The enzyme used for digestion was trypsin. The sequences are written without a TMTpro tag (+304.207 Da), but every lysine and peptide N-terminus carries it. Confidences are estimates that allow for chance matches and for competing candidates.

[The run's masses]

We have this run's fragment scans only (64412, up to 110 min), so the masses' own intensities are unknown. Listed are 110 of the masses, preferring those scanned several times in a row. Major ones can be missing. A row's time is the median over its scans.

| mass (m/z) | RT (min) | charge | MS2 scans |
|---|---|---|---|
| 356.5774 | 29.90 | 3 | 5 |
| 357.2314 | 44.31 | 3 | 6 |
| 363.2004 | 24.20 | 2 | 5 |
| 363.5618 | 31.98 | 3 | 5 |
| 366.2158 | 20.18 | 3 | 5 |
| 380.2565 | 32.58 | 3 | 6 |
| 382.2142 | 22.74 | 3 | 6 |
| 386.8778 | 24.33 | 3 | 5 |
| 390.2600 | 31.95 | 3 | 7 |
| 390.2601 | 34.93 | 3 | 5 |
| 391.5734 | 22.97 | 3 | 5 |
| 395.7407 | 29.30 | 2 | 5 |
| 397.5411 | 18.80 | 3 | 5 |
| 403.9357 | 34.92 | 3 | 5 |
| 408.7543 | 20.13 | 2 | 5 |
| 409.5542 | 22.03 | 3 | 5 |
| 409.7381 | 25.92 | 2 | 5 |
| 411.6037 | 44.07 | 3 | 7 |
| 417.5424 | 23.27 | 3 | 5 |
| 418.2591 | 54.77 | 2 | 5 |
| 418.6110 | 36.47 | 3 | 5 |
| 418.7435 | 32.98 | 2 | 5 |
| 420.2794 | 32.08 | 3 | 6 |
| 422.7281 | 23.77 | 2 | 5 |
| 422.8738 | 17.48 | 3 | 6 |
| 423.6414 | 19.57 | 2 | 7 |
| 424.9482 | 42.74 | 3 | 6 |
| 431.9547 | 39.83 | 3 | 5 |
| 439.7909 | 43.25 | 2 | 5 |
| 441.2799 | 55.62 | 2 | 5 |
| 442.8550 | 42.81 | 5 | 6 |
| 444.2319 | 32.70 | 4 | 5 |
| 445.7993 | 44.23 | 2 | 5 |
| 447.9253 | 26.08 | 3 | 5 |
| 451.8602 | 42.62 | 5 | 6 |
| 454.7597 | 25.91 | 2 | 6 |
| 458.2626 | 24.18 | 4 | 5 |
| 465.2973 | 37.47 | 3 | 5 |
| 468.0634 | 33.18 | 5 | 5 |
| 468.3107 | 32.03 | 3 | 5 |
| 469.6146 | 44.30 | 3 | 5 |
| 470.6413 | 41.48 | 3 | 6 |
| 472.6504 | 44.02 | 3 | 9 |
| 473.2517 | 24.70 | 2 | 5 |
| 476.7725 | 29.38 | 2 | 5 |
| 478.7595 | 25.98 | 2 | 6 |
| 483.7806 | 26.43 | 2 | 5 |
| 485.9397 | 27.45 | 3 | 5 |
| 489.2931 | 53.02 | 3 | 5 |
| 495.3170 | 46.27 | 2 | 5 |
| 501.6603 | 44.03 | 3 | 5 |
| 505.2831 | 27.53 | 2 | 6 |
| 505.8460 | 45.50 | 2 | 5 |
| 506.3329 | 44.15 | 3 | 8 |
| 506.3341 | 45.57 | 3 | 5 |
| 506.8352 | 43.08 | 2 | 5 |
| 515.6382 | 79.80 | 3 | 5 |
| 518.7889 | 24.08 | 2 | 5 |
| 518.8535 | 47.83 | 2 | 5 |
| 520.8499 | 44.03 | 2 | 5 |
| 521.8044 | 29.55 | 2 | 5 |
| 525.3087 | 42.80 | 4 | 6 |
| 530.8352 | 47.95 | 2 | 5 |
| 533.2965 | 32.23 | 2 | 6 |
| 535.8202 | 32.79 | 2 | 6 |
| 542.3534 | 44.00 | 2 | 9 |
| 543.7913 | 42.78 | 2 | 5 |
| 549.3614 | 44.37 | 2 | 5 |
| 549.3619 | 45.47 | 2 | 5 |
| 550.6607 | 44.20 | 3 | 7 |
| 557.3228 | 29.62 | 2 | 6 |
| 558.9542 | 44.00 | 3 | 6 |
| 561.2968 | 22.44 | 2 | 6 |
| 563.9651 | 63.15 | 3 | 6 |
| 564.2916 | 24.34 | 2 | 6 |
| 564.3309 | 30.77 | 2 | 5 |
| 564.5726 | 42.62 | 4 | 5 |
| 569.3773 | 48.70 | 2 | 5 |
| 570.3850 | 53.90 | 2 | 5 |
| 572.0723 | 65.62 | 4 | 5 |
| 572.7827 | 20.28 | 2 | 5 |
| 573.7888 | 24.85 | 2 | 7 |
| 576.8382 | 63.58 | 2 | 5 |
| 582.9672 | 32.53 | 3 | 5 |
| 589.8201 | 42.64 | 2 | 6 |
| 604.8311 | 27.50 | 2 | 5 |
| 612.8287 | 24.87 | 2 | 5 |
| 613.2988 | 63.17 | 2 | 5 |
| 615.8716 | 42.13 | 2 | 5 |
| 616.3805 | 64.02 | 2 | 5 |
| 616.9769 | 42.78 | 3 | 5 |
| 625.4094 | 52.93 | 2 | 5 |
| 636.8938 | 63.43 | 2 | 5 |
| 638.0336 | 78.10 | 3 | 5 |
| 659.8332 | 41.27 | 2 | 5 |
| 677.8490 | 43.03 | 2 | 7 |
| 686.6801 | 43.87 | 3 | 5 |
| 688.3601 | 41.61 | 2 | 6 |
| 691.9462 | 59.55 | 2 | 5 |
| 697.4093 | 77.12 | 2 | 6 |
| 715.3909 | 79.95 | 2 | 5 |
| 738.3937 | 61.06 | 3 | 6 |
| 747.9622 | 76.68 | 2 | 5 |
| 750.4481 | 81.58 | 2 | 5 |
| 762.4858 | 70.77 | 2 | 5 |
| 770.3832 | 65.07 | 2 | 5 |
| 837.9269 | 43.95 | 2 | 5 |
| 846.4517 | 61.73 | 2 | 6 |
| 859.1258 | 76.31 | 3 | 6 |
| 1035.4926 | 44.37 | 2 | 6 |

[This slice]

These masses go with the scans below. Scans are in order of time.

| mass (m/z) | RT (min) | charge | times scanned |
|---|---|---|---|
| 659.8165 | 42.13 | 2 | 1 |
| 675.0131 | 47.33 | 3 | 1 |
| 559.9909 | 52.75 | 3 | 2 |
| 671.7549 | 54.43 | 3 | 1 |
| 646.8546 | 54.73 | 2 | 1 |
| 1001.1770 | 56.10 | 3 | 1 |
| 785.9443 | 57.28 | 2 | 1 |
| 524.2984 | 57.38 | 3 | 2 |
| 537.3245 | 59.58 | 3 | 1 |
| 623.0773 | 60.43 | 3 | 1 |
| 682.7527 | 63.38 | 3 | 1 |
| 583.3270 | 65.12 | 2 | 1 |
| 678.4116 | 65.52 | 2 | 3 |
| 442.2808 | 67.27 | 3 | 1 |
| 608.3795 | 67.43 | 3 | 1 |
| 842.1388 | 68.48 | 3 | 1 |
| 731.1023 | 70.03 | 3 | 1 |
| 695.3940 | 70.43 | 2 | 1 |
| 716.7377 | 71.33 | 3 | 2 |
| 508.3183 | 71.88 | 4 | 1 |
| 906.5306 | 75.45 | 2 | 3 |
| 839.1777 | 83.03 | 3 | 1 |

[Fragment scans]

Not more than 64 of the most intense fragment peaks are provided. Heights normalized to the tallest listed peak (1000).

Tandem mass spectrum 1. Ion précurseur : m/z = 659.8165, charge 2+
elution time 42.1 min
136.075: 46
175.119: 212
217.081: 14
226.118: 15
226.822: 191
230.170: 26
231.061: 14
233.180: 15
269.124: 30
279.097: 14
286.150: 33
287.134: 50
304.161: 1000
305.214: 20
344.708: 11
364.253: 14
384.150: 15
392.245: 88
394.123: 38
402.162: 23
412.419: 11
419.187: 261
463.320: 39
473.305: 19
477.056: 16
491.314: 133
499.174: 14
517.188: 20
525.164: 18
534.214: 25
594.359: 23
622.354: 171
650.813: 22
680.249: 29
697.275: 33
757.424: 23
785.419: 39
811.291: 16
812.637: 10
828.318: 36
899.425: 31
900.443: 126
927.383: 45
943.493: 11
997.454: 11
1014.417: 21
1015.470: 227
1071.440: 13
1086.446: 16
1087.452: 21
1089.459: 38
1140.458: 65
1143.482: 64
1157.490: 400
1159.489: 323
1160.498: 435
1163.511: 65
Sequence: SVMYDDER (99%)
Identified fragments:
136.075	imm. Y
175.119	y1
231.061	DD internal
279.097	YD internal
286.150	y2-H2O
287.134	y2-NH3
304.161	y2
305.214	cleaved tag
364.253	a1
392.245	b1
394.123	YDD internal
402.162	y3-NH3
419.187	y3
463.320	a2
473.305	b2-H2O
491.314	b2
517.188	y4-NH3
525.164	MYDD internal
534.214	y4
594.359	a3
622.354	b3
650.813	p-H2O^2
680.249	y5-NH3
697.275	y5
757.424	a4
785.419	b4
811.291	y6-NH3
828.318	y6
900.443	b5
927.383	y7
997.454	b6-H2O
1015.470	b6

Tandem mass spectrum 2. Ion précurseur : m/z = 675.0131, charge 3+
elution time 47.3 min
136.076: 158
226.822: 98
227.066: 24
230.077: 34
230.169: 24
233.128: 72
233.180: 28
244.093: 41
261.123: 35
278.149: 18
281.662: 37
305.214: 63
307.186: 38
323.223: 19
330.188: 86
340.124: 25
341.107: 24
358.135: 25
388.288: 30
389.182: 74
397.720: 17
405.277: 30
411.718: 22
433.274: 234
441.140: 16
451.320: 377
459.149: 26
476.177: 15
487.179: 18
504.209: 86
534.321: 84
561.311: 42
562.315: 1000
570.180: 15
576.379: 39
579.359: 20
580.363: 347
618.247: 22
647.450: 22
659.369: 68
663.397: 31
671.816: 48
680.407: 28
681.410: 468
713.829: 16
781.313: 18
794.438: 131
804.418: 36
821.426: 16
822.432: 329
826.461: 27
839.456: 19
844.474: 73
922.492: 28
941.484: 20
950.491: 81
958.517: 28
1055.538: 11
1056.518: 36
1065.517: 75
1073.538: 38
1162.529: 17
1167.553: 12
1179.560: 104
Sequence: QEPYQDNYTEK (99%)
Identified fragments:
136.076	imm. Y
230.077	DN internal
233.128	PY-CO internal
244.093	QD internal
261.123	PY internal
305.214	cleaved tag
358.135	QDN internal
389.182	PYQ internal
405.277	a1
433.274	b1
451.320	y1
504.209	PYQD internal
534.321	a2
562.315	b2
580.363	y2
618.247	PYQDN internal
659.369	b3
663.397	y3-H2O
681.410	y3
781.313	PYQDNY internal
794.438	a4
804.418	b4-H2O
822.432	b4
826.461	y4-H2O
844.474	y4
922.492	a5
941.484	y5-NH3
950.491	b5
958.517	y5
1055.538	y6-H2O
1056.518	y6-NH3
1065.517	b6
1073.538	y6
1162.529	b7-NH3
1179.560	b7

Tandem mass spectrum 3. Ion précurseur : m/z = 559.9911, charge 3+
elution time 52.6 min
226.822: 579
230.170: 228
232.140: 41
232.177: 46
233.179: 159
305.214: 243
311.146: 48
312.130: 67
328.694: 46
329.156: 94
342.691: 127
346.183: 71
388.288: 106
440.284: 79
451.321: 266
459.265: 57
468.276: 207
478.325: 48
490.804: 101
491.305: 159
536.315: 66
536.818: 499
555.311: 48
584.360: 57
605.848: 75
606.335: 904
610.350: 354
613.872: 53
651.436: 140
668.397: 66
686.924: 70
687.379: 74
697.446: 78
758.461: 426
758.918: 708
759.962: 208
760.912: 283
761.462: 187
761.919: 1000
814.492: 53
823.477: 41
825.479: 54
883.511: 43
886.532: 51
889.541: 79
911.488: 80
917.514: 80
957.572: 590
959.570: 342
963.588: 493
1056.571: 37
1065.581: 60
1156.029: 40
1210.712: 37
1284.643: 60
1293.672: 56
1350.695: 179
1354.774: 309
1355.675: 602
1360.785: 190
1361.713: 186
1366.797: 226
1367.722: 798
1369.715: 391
Sequence: YKGDFINGR (98%)
Identified fragments:
232.140	y2
305.214	cleaved tag
329.156	y3-NH3
346.183	y3
440.284	a1
459.265	y4
468.276	b1
536.818	b4^2
605.848	y8^2
606.335	y5
610.350	b5^2

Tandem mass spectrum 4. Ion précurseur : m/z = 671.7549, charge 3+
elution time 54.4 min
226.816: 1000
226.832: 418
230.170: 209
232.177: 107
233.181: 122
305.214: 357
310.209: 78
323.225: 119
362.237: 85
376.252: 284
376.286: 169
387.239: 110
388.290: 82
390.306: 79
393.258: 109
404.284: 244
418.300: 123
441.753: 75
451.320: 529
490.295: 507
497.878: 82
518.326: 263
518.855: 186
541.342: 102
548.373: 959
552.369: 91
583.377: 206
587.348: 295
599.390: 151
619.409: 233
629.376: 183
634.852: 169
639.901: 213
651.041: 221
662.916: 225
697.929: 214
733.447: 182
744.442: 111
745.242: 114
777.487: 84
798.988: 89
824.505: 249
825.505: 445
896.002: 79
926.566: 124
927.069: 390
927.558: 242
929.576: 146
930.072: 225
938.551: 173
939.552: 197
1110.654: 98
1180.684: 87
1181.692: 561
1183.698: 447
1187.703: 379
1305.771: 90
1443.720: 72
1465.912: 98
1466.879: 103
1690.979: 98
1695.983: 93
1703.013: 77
Sequence: IKSVEASAAPK (99%)
Identified fragments:
305.214	cleaved tag
310.209	y3^2
390.306	a1
418.300	b1
451.320	y1
518.855	b4^2
548.373	y2
583.377	b5^2
619.409	y3
697.929	b8^2
733.447	b9^2
777.487	y5

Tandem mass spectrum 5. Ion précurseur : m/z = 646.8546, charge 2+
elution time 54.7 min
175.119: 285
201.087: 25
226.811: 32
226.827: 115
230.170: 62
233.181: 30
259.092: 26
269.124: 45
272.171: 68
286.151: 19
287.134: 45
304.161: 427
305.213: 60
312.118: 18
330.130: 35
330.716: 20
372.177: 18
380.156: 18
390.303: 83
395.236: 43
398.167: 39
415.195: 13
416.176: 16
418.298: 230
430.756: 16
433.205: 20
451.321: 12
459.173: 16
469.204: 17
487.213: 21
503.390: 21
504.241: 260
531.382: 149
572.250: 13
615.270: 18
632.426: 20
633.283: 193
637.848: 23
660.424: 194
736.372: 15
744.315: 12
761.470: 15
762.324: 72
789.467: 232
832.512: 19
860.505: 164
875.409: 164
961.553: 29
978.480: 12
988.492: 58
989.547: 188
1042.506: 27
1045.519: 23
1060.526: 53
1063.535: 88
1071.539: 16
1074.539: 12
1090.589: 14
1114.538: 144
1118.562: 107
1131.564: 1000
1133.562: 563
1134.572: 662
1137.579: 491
Sequence: LIEEAEER (99%)
Identified fragments:
175.119	y1
201.087	EA internal
259.092	EE internal
286.151	y2-H2O
287.134	y2-NH3
304.161	y2
305.213	cleaved tag
312.118	EEA-H2O internal
330.130	EEA internal
372.177	IEE internal
390.303	a1
415.195	y3-H2O
416.176	y3-NH3
418.298	b1
433.205	y3
459.173	EEAE internal
487.213	y4-NH3
503.390	a2
504.241	y4
531.382	b2
615.270	y5-H2O
632.426	a3
633.283	y5
637.848	p-H2O^2
660.424	b3
744.315	y6-H2O
761.470	a4
762.324	y6
789.467	b4
832.512	a5
860.505	b5
875.409	y7
961.553	a6
989.547	b6

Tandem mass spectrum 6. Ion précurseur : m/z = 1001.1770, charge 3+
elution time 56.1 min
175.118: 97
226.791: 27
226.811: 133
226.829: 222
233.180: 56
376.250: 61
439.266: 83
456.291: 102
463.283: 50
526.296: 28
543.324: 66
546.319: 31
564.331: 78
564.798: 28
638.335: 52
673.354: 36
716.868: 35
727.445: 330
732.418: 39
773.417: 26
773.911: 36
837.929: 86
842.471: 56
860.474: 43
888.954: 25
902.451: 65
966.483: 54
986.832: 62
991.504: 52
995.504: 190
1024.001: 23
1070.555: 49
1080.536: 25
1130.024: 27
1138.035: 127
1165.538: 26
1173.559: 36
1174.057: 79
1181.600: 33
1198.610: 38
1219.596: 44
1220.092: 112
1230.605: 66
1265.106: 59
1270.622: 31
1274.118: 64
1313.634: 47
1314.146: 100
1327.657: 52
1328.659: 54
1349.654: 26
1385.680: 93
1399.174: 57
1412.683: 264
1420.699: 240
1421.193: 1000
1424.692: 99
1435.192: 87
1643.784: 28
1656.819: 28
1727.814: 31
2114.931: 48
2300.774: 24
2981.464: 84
Sequence: ASTPAQRQ[Deamidated]QASLEEQNNDALSPAIR selected as M+1 (35%) or ASTPAQRQQ[Deamidated]ASLEEQNNDALSPAIR selected as M+1 (35%) or ASTPAQRQQASLEEQNNDALSPAIR selected as M+2 (15%)
A deamidated peptide is hard to tell from a heavier isotope of the unmodified one.
Identified fragments (top candidate):
175.118	y1
376.250	b1
439.266	y4-NH3
456.291	y4
463.283	b2
526.296	y5-NH3
543.324	y5
546.319	b3-H2O
564.331	b3
564.798	b8-NH3^2
727.445	y7
732.418	b5
842.471	y8
860.474	b6
1070.555	y10
1198.610	y11
1327.657	y12
1328.659	y12+i
1656.819	y15

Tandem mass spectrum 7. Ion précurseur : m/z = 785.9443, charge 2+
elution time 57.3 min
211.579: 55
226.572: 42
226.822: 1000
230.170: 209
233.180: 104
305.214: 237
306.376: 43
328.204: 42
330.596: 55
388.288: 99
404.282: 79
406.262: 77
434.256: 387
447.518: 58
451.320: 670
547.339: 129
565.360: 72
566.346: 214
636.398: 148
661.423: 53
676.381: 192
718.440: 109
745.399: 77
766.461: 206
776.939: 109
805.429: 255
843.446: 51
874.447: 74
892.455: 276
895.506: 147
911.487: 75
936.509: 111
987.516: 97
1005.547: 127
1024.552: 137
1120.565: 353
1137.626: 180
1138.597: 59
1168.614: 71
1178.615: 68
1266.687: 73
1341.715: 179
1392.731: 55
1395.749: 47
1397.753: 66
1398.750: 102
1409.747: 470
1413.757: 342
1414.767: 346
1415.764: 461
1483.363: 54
Sequence: ELEESIDK (99%)
Identified fragments:
305.214	cleaved tag
406.262	a1
434.256	b1
451.320	y1
547.339	b2
566.346	y2
661.423	y3-H2O
676.381	b3
766.461	y4
776.939	p-H2O^2
805.429	b4
874.447	b5-H2O
892.455	b5
895.506	y5
987.516	b6-H2O
1005.547	b6
1024.552	y6
1120.565	b7
1137.626	y7

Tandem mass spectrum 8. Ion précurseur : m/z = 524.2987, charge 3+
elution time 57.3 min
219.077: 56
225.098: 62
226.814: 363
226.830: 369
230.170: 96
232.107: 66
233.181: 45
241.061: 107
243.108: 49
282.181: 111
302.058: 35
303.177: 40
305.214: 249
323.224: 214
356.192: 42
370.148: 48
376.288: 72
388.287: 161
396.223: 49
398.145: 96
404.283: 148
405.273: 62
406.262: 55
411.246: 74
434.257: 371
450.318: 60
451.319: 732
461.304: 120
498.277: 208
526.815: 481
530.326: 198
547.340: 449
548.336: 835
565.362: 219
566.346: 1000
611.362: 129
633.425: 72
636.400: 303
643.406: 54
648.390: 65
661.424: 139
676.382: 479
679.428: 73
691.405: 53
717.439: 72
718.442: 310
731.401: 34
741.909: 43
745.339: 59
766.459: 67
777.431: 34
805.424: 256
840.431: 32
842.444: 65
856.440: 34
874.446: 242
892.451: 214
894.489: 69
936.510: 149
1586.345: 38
Same neutral mass as scan 7, at another charge and at about the same time. Shared peaks include scan 7's b1, b2, b3, b4, b5, y1, y2 and y4.
Sequence: ELEESIDK (99%)
Identified fragments:
305.214	cleaved tag
406.262	a1
434.257	b1
451.319	y1
547.340	b2
548.336	y2-H2O
566.346	y2
648.390	a3
661.424	y3-H2O
676.382	b3
679.428	y3
766.459	y4
777.431	a4
805.424	b4
874.446	b5-H2O
892.451	b5

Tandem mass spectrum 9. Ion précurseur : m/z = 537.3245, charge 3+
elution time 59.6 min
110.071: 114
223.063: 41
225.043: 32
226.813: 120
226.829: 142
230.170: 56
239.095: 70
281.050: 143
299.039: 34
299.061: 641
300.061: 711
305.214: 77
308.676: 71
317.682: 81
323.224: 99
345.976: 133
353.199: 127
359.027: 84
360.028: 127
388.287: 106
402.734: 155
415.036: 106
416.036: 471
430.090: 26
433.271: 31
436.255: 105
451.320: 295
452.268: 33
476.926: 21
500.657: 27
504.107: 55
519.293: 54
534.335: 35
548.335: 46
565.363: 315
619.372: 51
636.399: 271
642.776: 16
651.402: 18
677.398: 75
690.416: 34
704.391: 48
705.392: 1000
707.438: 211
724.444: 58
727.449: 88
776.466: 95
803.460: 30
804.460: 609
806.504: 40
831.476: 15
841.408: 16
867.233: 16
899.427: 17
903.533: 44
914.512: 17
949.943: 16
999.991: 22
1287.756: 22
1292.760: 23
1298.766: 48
Sequence: MTPAVVAANK (99%)
Identified fragments:
305.214	cleaved tag
436.255	b1
451.320	y1
519.293	b2-H2O
548.335	y2-NH3
565.363	y2
619.372	y3-NH3
636.399	y3
677.398	a4
690.416	y4-NH3
705.392	b4
707.438	y4
776.466	a5
804.460	b5
806.504	y5
903.533	b6

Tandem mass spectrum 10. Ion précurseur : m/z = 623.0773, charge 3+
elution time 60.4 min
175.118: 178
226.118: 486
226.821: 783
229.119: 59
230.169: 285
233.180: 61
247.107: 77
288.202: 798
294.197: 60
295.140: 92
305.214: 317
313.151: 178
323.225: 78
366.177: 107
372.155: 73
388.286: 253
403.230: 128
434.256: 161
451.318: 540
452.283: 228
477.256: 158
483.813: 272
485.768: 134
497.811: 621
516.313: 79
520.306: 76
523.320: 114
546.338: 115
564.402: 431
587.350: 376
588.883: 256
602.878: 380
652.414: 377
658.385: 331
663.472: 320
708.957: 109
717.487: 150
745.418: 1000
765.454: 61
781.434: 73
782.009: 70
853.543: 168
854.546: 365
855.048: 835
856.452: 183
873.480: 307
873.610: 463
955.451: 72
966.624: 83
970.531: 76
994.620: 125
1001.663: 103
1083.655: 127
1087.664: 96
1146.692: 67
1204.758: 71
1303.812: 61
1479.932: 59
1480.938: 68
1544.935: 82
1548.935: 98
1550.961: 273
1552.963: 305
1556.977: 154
Sequence: EKGAPIVIK (99%)
Identified fragments:
226.118	GAP internal
305.214	cleaved tag
434.256	b1
451.318	y1
497.811	b4^2
546.338	b5^2
564.402	y2
602.878	b6^2
652.414	b7^2
663.472	y3
708.957	b8^2
717.487	y8^2
873.610	y5
966.624	a4
994.620	b4
1001.663	y7
1204.758	b6
1303.812	b7

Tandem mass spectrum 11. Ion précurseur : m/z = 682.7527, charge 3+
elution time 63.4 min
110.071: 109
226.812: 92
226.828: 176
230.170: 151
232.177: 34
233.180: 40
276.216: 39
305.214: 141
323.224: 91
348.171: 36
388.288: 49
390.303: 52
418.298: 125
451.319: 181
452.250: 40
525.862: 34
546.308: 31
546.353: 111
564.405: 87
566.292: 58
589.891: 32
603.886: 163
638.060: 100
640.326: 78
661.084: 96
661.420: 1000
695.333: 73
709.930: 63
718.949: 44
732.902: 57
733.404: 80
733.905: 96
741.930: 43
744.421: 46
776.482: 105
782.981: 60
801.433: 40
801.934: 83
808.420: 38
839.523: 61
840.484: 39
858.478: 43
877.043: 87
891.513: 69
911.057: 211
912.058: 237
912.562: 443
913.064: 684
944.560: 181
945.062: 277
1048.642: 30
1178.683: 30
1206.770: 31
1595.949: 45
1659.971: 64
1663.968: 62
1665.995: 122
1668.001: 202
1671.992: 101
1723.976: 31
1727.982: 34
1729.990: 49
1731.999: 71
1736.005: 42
Sequence: LQLKDEM[Oxidation]LK (90%)
Identified fragments:
305.214	cleaved tag
390.303	a1
418.298	b1
451.319	y1
546.353	b2
564.405	y2
603.886	b5^2
661.420	p-CH4SO^3
733.404	b7-NH3^2
733.905	b7-NH3^2+i
741.930	b7^2
776.482	y4-CH4SO
840.484	y4
891.513	y5-CH4SO
1206.770	b5
1595.949	b8

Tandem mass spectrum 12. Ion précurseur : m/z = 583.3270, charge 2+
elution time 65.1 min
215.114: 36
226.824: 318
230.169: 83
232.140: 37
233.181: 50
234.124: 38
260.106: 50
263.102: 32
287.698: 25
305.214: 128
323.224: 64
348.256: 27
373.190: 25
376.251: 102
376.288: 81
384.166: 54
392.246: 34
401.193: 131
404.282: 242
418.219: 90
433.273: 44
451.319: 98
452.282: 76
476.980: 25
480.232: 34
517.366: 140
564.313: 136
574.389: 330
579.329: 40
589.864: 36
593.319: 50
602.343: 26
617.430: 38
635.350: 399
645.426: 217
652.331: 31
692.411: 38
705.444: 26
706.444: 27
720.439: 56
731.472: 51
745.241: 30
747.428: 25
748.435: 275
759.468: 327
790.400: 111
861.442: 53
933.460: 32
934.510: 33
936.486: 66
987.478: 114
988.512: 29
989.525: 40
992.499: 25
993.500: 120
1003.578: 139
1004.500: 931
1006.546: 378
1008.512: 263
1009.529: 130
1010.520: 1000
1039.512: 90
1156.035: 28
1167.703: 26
Sequence: AGMAIWGR (99%)
Identified fragments:
215.114	y2-NH3
232.140	y2
305.214	cleaved tag
348.256	a1
376.251	b1
401.193	y3-NH3
418.219	y3
433.273	b2
564.313	b3
602.343	y5
635.350	b4
720.439	a5
748.435	b5
790.400	y7
934.510	b6

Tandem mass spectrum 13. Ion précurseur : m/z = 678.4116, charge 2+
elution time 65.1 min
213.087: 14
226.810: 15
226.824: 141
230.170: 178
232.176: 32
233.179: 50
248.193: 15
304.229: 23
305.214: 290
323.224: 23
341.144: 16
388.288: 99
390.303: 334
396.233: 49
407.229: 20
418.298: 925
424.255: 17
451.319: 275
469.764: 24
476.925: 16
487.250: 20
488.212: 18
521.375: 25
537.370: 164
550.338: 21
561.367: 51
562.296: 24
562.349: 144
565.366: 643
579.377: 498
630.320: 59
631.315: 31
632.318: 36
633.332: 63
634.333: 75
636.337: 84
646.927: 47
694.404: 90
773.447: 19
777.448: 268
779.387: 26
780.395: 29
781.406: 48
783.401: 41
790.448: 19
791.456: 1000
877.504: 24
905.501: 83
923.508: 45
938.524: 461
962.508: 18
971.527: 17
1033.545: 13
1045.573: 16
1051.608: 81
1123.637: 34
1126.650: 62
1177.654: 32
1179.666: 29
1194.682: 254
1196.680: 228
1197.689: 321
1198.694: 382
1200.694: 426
Sequence: LEFPGGK (40%) or something else (60%)
Identified fragments:
305.214	cleaved tag
390.303	a1
418.298	b1
451.319	y1
469.764	y6^2
565.366	y3
694.404	b3
773.447	b4-H2O
791.456	b4
877.504	a6
905.501	b6
938.524	y6

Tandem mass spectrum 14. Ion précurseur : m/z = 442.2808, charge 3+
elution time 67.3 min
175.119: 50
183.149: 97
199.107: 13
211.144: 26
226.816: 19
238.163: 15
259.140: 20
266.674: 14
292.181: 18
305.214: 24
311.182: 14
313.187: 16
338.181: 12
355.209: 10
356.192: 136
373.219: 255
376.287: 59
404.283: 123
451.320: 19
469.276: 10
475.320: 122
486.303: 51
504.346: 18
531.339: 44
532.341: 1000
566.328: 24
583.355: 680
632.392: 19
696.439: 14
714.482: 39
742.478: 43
Sequence: VAGPIPLPTR (99%)
Identified fragments:
175.119	y1
183.149	PI-CO internal
199.107	PT internal
211.144	PI internal
259.140	y2-NH3
292.181	y5^2
305.214	cleaved tag
355.209	y3-H2O
356.192	y3-NH3
373.219	y3
376.287	a1
404.283	b1
469.276	y4-NH3
475.320	b2
486.303	y4
504.346	a3
532.341	b3
566.328	y5-NH3
583.355	y5
696.439	y6
714.482	a5
742.478	b5

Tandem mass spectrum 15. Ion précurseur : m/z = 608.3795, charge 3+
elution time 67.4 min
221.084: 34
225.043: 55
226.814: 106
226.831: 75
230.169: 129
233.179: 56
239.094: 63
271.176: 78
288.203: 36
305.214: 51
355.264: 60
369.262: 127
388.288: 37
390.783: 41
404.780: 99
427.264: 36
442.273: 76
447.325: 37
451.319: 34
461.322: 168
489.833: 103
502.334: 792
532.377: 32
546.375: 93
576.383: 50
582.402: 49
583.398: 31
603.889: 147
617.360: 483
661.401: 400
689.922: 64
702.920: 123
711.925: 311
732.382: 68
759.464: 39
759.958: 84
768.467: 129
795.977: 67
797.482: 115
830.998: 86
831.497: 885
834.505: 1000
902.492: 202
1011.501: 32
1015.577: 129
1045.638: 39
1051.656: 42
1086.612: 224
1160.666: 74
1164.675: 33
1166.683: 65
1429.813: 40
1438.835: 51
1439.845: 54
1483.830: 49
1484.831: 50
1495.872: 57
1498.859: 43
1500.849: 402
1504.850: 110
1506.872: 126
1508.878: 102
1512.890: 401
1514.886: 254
Sequence: KALGIDDTLIR (99%)
Identified fragments:
271.176	y2-NH3
288.203	y2
305.214	cleaved tag
369.262	b1^2
404.780	b2^2
461.322	b3^2
489.833	b4^2
502.334	y4
546.375	b5^2
603.889	b6^2
617.360	y5
661.401	b7^2
702.920	b8-H2O^2
711.925	b8^2
732.382	y6
759.464	b9-H2O^2
759.958	b9-NH3^2
768.467	b9^2
902.492	y8
1015.577	y9
1086.612	y10

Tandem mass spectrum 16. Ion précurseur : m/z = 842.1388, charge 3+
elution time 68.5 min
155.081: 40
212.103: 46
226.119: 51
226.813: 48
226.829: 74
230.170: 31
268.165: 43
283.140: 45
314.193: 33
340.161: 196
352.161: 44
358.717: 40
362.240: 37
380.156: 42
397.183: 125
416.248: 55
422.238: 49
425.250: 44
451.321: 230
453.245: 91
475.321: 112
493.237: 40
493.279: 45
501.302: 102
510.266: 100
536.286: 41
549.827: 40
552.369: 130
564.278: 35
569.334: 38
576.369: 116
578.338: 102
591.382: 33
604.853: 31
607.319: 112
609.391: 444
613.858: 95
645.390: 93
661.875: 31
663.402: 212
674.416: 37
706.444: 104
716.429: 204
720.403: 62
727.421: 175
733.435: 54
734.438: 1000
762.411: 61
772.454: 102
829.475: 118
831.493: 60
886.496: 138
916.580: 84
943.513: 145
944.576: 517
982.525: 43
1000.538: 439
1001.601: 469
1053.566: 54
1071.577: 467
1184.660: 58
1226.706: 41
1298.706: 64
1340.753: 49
Sequence: GITSAPLGPGANIAGGGGYGTK (99%)
Identified fragments:
155.081	GP internal
212.103	GPG internal
226.119	PGA internal
268.165	PLG internal
283.140	GPGA internal
340.161	PGAN internal
362.240	b1
422.238	PLGPG internal
451.321	y1
453.245	PGANI internal
475.321	b2
493.279	PLGPGA internal
552.369	y2
576.369	b3
591.382	y3-H2O
609.391	y3
645.390	b4-H2O
663.402	b4
706.444	a5
716.429	b5-H2O
734.438	b5
762.411	y14^2
772.454	y4
829.475	y5
831.493	b6
886.496	y6
916.580	a7
943.513	y7
944.576	b7
982.525	y8-H2O
1000.538	y8
1001.601	b8
1053.566	y9-H2O
1071.577	y9
1184.660	y10
1226.706	b11
1298.706	y11
1340.753	b12

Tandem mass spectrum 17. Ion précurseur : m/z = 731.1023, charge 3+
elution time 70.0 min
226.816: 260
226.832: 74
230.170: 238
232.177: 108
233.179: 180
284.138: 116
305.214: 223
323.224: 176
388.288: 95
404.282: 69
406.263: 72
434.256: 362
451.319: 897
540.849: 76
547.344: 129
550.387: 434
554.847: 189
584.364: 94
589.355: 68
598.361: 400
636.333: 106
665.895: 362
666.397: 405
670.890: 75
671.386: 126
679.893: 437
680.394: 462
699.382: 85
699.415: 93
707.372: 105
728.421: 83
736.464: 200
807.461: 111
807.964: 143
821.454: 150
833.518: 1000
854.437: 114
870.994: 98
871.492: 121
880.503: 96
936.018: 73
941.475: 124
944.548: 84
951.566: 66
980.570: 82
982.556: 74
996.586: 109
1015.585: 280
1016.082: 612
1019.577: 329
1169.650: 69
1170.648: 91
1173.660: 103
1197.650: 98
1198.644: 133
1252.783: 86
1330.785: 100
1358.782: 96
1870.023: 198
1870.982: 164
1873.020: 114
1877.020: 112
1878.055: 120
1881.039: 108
Sequence: ELKESYPWVK (99%)
Identified fragments:
284.138	PW internal
305.214	cleaved tag
406.263	a1
434.256	b1
451.319	y1
547.344	b2
550.387	y2
554.847	b4^2
589.355	b5-H2O^2
598.361	b5^2
670.890	b6-H2O^2
671.386	b6-NH3^2
679.893	b6^2
680.394	b6^2+i
728.421	b7^2
736.464	y3
821.454	b8^2
833.518	y4
870.994	b9^2
871.492	b9^2+i
996.586	y5
1330.785	a6
1358.782	b6

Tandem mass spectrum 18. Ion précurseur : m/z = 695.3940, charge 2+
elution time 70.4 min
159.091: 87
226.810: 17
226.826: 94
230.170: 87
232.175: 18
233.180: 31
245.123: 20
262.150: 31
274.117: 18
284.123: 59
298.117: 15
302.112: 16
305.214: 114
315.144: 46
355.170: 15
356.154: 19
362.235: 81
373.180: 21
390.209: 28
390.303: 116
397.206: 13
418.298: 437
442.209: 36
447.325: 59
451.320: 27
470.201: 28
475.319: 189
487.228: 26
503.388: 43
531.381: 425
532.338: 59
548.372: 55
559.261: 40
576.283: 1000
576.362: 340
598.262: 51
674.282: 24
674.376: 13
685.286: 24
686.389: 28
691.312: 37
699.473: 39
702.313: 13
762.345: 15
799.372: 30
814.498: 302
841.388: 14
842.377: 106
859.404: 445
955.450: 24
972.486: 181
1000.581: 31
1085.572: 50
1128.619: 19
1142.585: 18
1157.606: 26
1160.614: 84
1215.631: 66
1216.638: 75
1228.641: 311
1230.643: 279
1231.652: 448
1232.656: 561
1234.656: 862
Sequence: LIPADWQSR (99%)
Identified fragments:
159.091	imm. W
245.123	y2-NH3
262.150	y2
274.117	DW-CO internal
284.123	PAD internal
302.112	DW internal
305.214	cleaved tag
315.144	WQ internal
373.180	y3-NH3
390.209	y3
390.303	a1
397.206	IPAD internal
418.298	b1
470.201	PADW internal
503.388	a2
531.381	b2
559.261	y4-NH3
576.283	y4
598.262	PADWQ internal
674.282	y5-NH3
686.389	p-H2O^2
691.312	y5
699.473	b4
762.345	y6
814.498	b5
841.388	y7-H2O
842.377	y7-NH3
859.404	y7
972.486	y8
1000.581	b6

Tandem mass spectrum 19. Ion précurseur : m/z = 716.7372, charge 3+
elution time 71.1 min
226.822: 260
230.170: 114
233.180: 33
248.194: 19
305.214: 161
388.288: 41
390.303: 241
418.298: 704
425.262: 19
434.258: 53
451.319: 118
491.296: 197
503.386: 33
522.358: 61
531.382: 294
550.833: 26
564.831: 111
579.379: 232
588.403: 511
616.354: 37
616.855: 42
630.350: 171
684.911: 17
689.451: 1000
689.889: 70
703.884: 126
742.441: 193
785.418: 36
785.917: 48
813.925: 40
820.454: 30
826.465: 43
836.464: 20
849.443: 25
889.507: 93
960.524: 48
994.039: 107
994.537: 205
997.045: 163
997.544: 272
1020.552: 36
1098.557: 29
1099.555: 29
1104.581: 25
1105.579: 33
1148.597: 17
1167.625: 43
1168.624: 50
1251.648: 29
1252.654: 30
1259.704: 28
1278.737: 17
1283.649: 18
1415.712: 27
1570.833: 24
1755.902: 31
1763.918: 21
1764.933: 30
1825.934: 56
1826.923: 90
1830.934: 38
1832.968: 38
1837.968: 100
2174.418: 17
Sequence: EKDFMFYGAK (99%)
Identified fragments:
305.214	cleaved tag
434.258	b1
451.319	y1
491.296	b3^2
522.358	y2
564.831	b4^2
579.379	y3
630.350	b5^2
703.884	b6^2
742.441	y4
785.418	b7^2
785.917	b7^2+i
813.925	b8^2
849.443	b9^2
889.507	y5
1020.552	y6
1167.625	y7
1168.624	y7+i
1259.704	b5

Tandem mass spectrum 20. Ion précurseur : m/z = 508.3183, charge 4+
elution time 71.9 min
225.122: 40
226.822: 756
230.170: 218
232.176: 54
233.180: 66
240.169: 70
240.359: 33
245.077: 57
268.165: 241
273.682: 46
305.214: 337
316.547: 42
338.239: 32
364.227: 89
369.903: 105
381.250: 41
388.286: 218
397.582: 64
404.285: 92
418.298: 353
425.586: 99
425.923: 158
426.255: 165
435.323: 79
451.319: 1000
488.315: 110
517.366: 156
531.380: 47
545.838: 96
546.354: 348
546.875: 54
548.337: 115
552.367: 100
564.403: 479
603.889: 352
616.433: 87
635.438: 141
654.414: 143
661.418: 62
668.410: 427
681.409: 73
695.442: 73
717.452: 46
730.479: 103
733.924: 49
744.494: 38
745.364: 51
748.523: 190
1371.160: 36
Against scan 11, the neutral mass is about 15.99 Da lighter. Recurring here: that scan's b1, b2, b5^2, y1 and y2. Shifted by that mass, divided by the ion's charge: scan 11's b7^2 to 733.924.
Sequence: LQLKDEMLK (99%)
Identified fragments:
305.214	cleaved tag
418.298	b1
451.319	y1
546.354	b2
564.403	y2
603.889	b5^2
661.418	LKD internal
668.410	b6^2
695.442	y3
733.924	b7^2

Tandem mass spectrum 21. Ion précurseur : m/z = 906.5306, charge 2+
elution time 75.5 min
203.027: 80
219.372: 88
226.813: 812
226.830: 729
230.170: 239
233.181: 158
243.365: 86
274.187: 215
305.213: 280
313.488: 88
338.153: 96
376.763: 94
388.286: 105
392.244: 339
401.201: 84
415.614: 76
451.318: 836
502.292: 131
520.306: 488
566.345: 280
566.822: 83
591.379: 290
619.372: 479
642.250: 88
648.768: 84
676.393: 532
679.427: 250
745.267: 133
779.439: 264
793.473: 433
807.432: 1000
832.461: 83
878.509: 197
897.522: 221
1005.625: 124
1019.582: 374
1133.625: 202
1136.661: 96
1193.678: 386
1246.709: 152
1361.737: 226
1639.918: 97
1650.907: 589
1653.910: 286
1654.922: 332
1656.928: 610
Sequence: SQVGMVLNLDK (99%)
Identified fragments:
305.213	cleaved tag
392.244	b1
451.318	y1
502.292	b2-H2O
520.306	b2
566.345	y2
591.379	a3
619.372	b3
676.393	b4
679.427	y3
779.439	a5
793.473	y4
807.432	b5
897.522	p-H2O^2
1005.625	y6
1019.582	b7
1133.625	b8
1136.661	y7
1193.678	y8
1246.709	b9
1361.737	b10

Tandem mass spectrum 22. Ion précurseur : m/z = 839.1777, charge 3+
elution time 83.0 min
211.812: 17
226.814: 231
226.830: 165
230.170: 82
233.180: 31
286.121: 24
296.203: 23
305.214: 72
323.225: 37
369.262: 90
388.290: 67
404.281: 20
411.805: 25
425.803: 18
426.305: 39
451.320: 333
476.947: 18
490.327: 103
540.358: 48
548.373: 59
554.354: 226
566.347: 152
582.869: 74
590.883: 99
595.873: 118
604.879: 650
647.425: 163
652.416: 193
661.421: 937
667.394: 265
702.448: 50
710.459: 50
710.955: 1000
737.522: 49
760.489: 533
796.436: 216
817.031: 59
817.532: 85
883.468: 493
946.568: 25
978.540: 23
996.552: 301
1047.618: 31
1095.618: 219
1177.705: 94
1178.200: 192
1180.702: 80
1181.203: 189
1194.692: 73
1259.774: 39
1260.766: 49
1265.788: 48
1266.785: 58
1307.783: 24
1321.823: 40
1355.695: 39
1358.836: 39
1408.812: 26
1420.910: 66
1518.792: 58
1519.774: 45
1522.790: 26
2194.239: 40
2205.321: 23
Sequence: KLEQTLVVLSETDK (99%)
Identified fragments:
305.214	cleaved tag
369.262	b1^2
425.803	b2^2
451.320	y1
490.327	b3^2
554.354	b4^2
566.347	y2
595.873	b5-H2O^2
604.879	b5^2
652.416	b6-H2O^2
661.421	b6^2
667.394	y3
702.448	b7-NH3^2
710.955	b7^2
737.522	b1
760.489	b8^2
796.436	y4
817.031	b9^2
817.532	b9^2+i
883.468	y5
978.540	y6-H2O
996.552	y6
1095.618	y7
1194.692	y8
1307.783	y9
1321.823	b6
1408.812	y10
1420.910	b7

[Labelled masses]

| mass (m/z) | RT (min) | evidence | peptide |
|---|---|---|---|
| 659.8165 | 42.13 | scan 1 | SVMYDDER |
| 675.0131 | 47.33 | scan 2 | QEPYQDNYTEK |
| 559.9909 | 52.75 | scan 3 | YKGDFINGR |
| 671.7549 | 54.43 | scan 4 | IKSVEASAAPK |
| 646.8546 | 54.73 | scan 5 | LIEEAEER |
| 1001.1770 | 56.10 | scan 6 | ASTPAQRQ[Deamidated]QASLEEQNNDALSPAIR selected as M+1 (uncertain) |
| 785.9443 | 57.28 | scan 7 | ELEESIDK |
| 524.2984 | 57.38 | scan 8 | ELEESIDK |
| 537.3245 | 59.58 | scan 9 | MTPAVVAANK |
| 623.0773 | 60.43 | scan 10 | EKGAPIVIK |
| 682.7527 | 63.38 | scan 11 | LQLKDEM[Oxidation]LK |
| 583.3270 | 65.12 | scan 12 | AGMAIWGR |
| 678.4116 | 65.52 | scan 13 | LEFPGGK (only a guess) |
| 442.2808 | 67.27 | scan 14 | VAGPIPLPTR |
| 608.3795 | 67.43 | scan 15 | KALGIDDTLIR |
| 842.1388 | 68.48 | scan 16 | GITSAPLGPGANIAGGGGYGTK |
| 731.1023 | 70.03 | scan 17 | ELKESYPWVK |
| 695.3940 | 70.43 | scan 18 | LIPADWQSR |
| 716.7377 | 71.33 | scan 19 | EKDFMFYGAK |
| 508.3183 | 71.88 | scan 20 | LQLKDEMLK |
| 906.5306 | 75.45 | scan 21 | SQVGMVLNLDK |
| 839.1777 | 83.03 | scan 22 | KLEQTLVVLSETDK |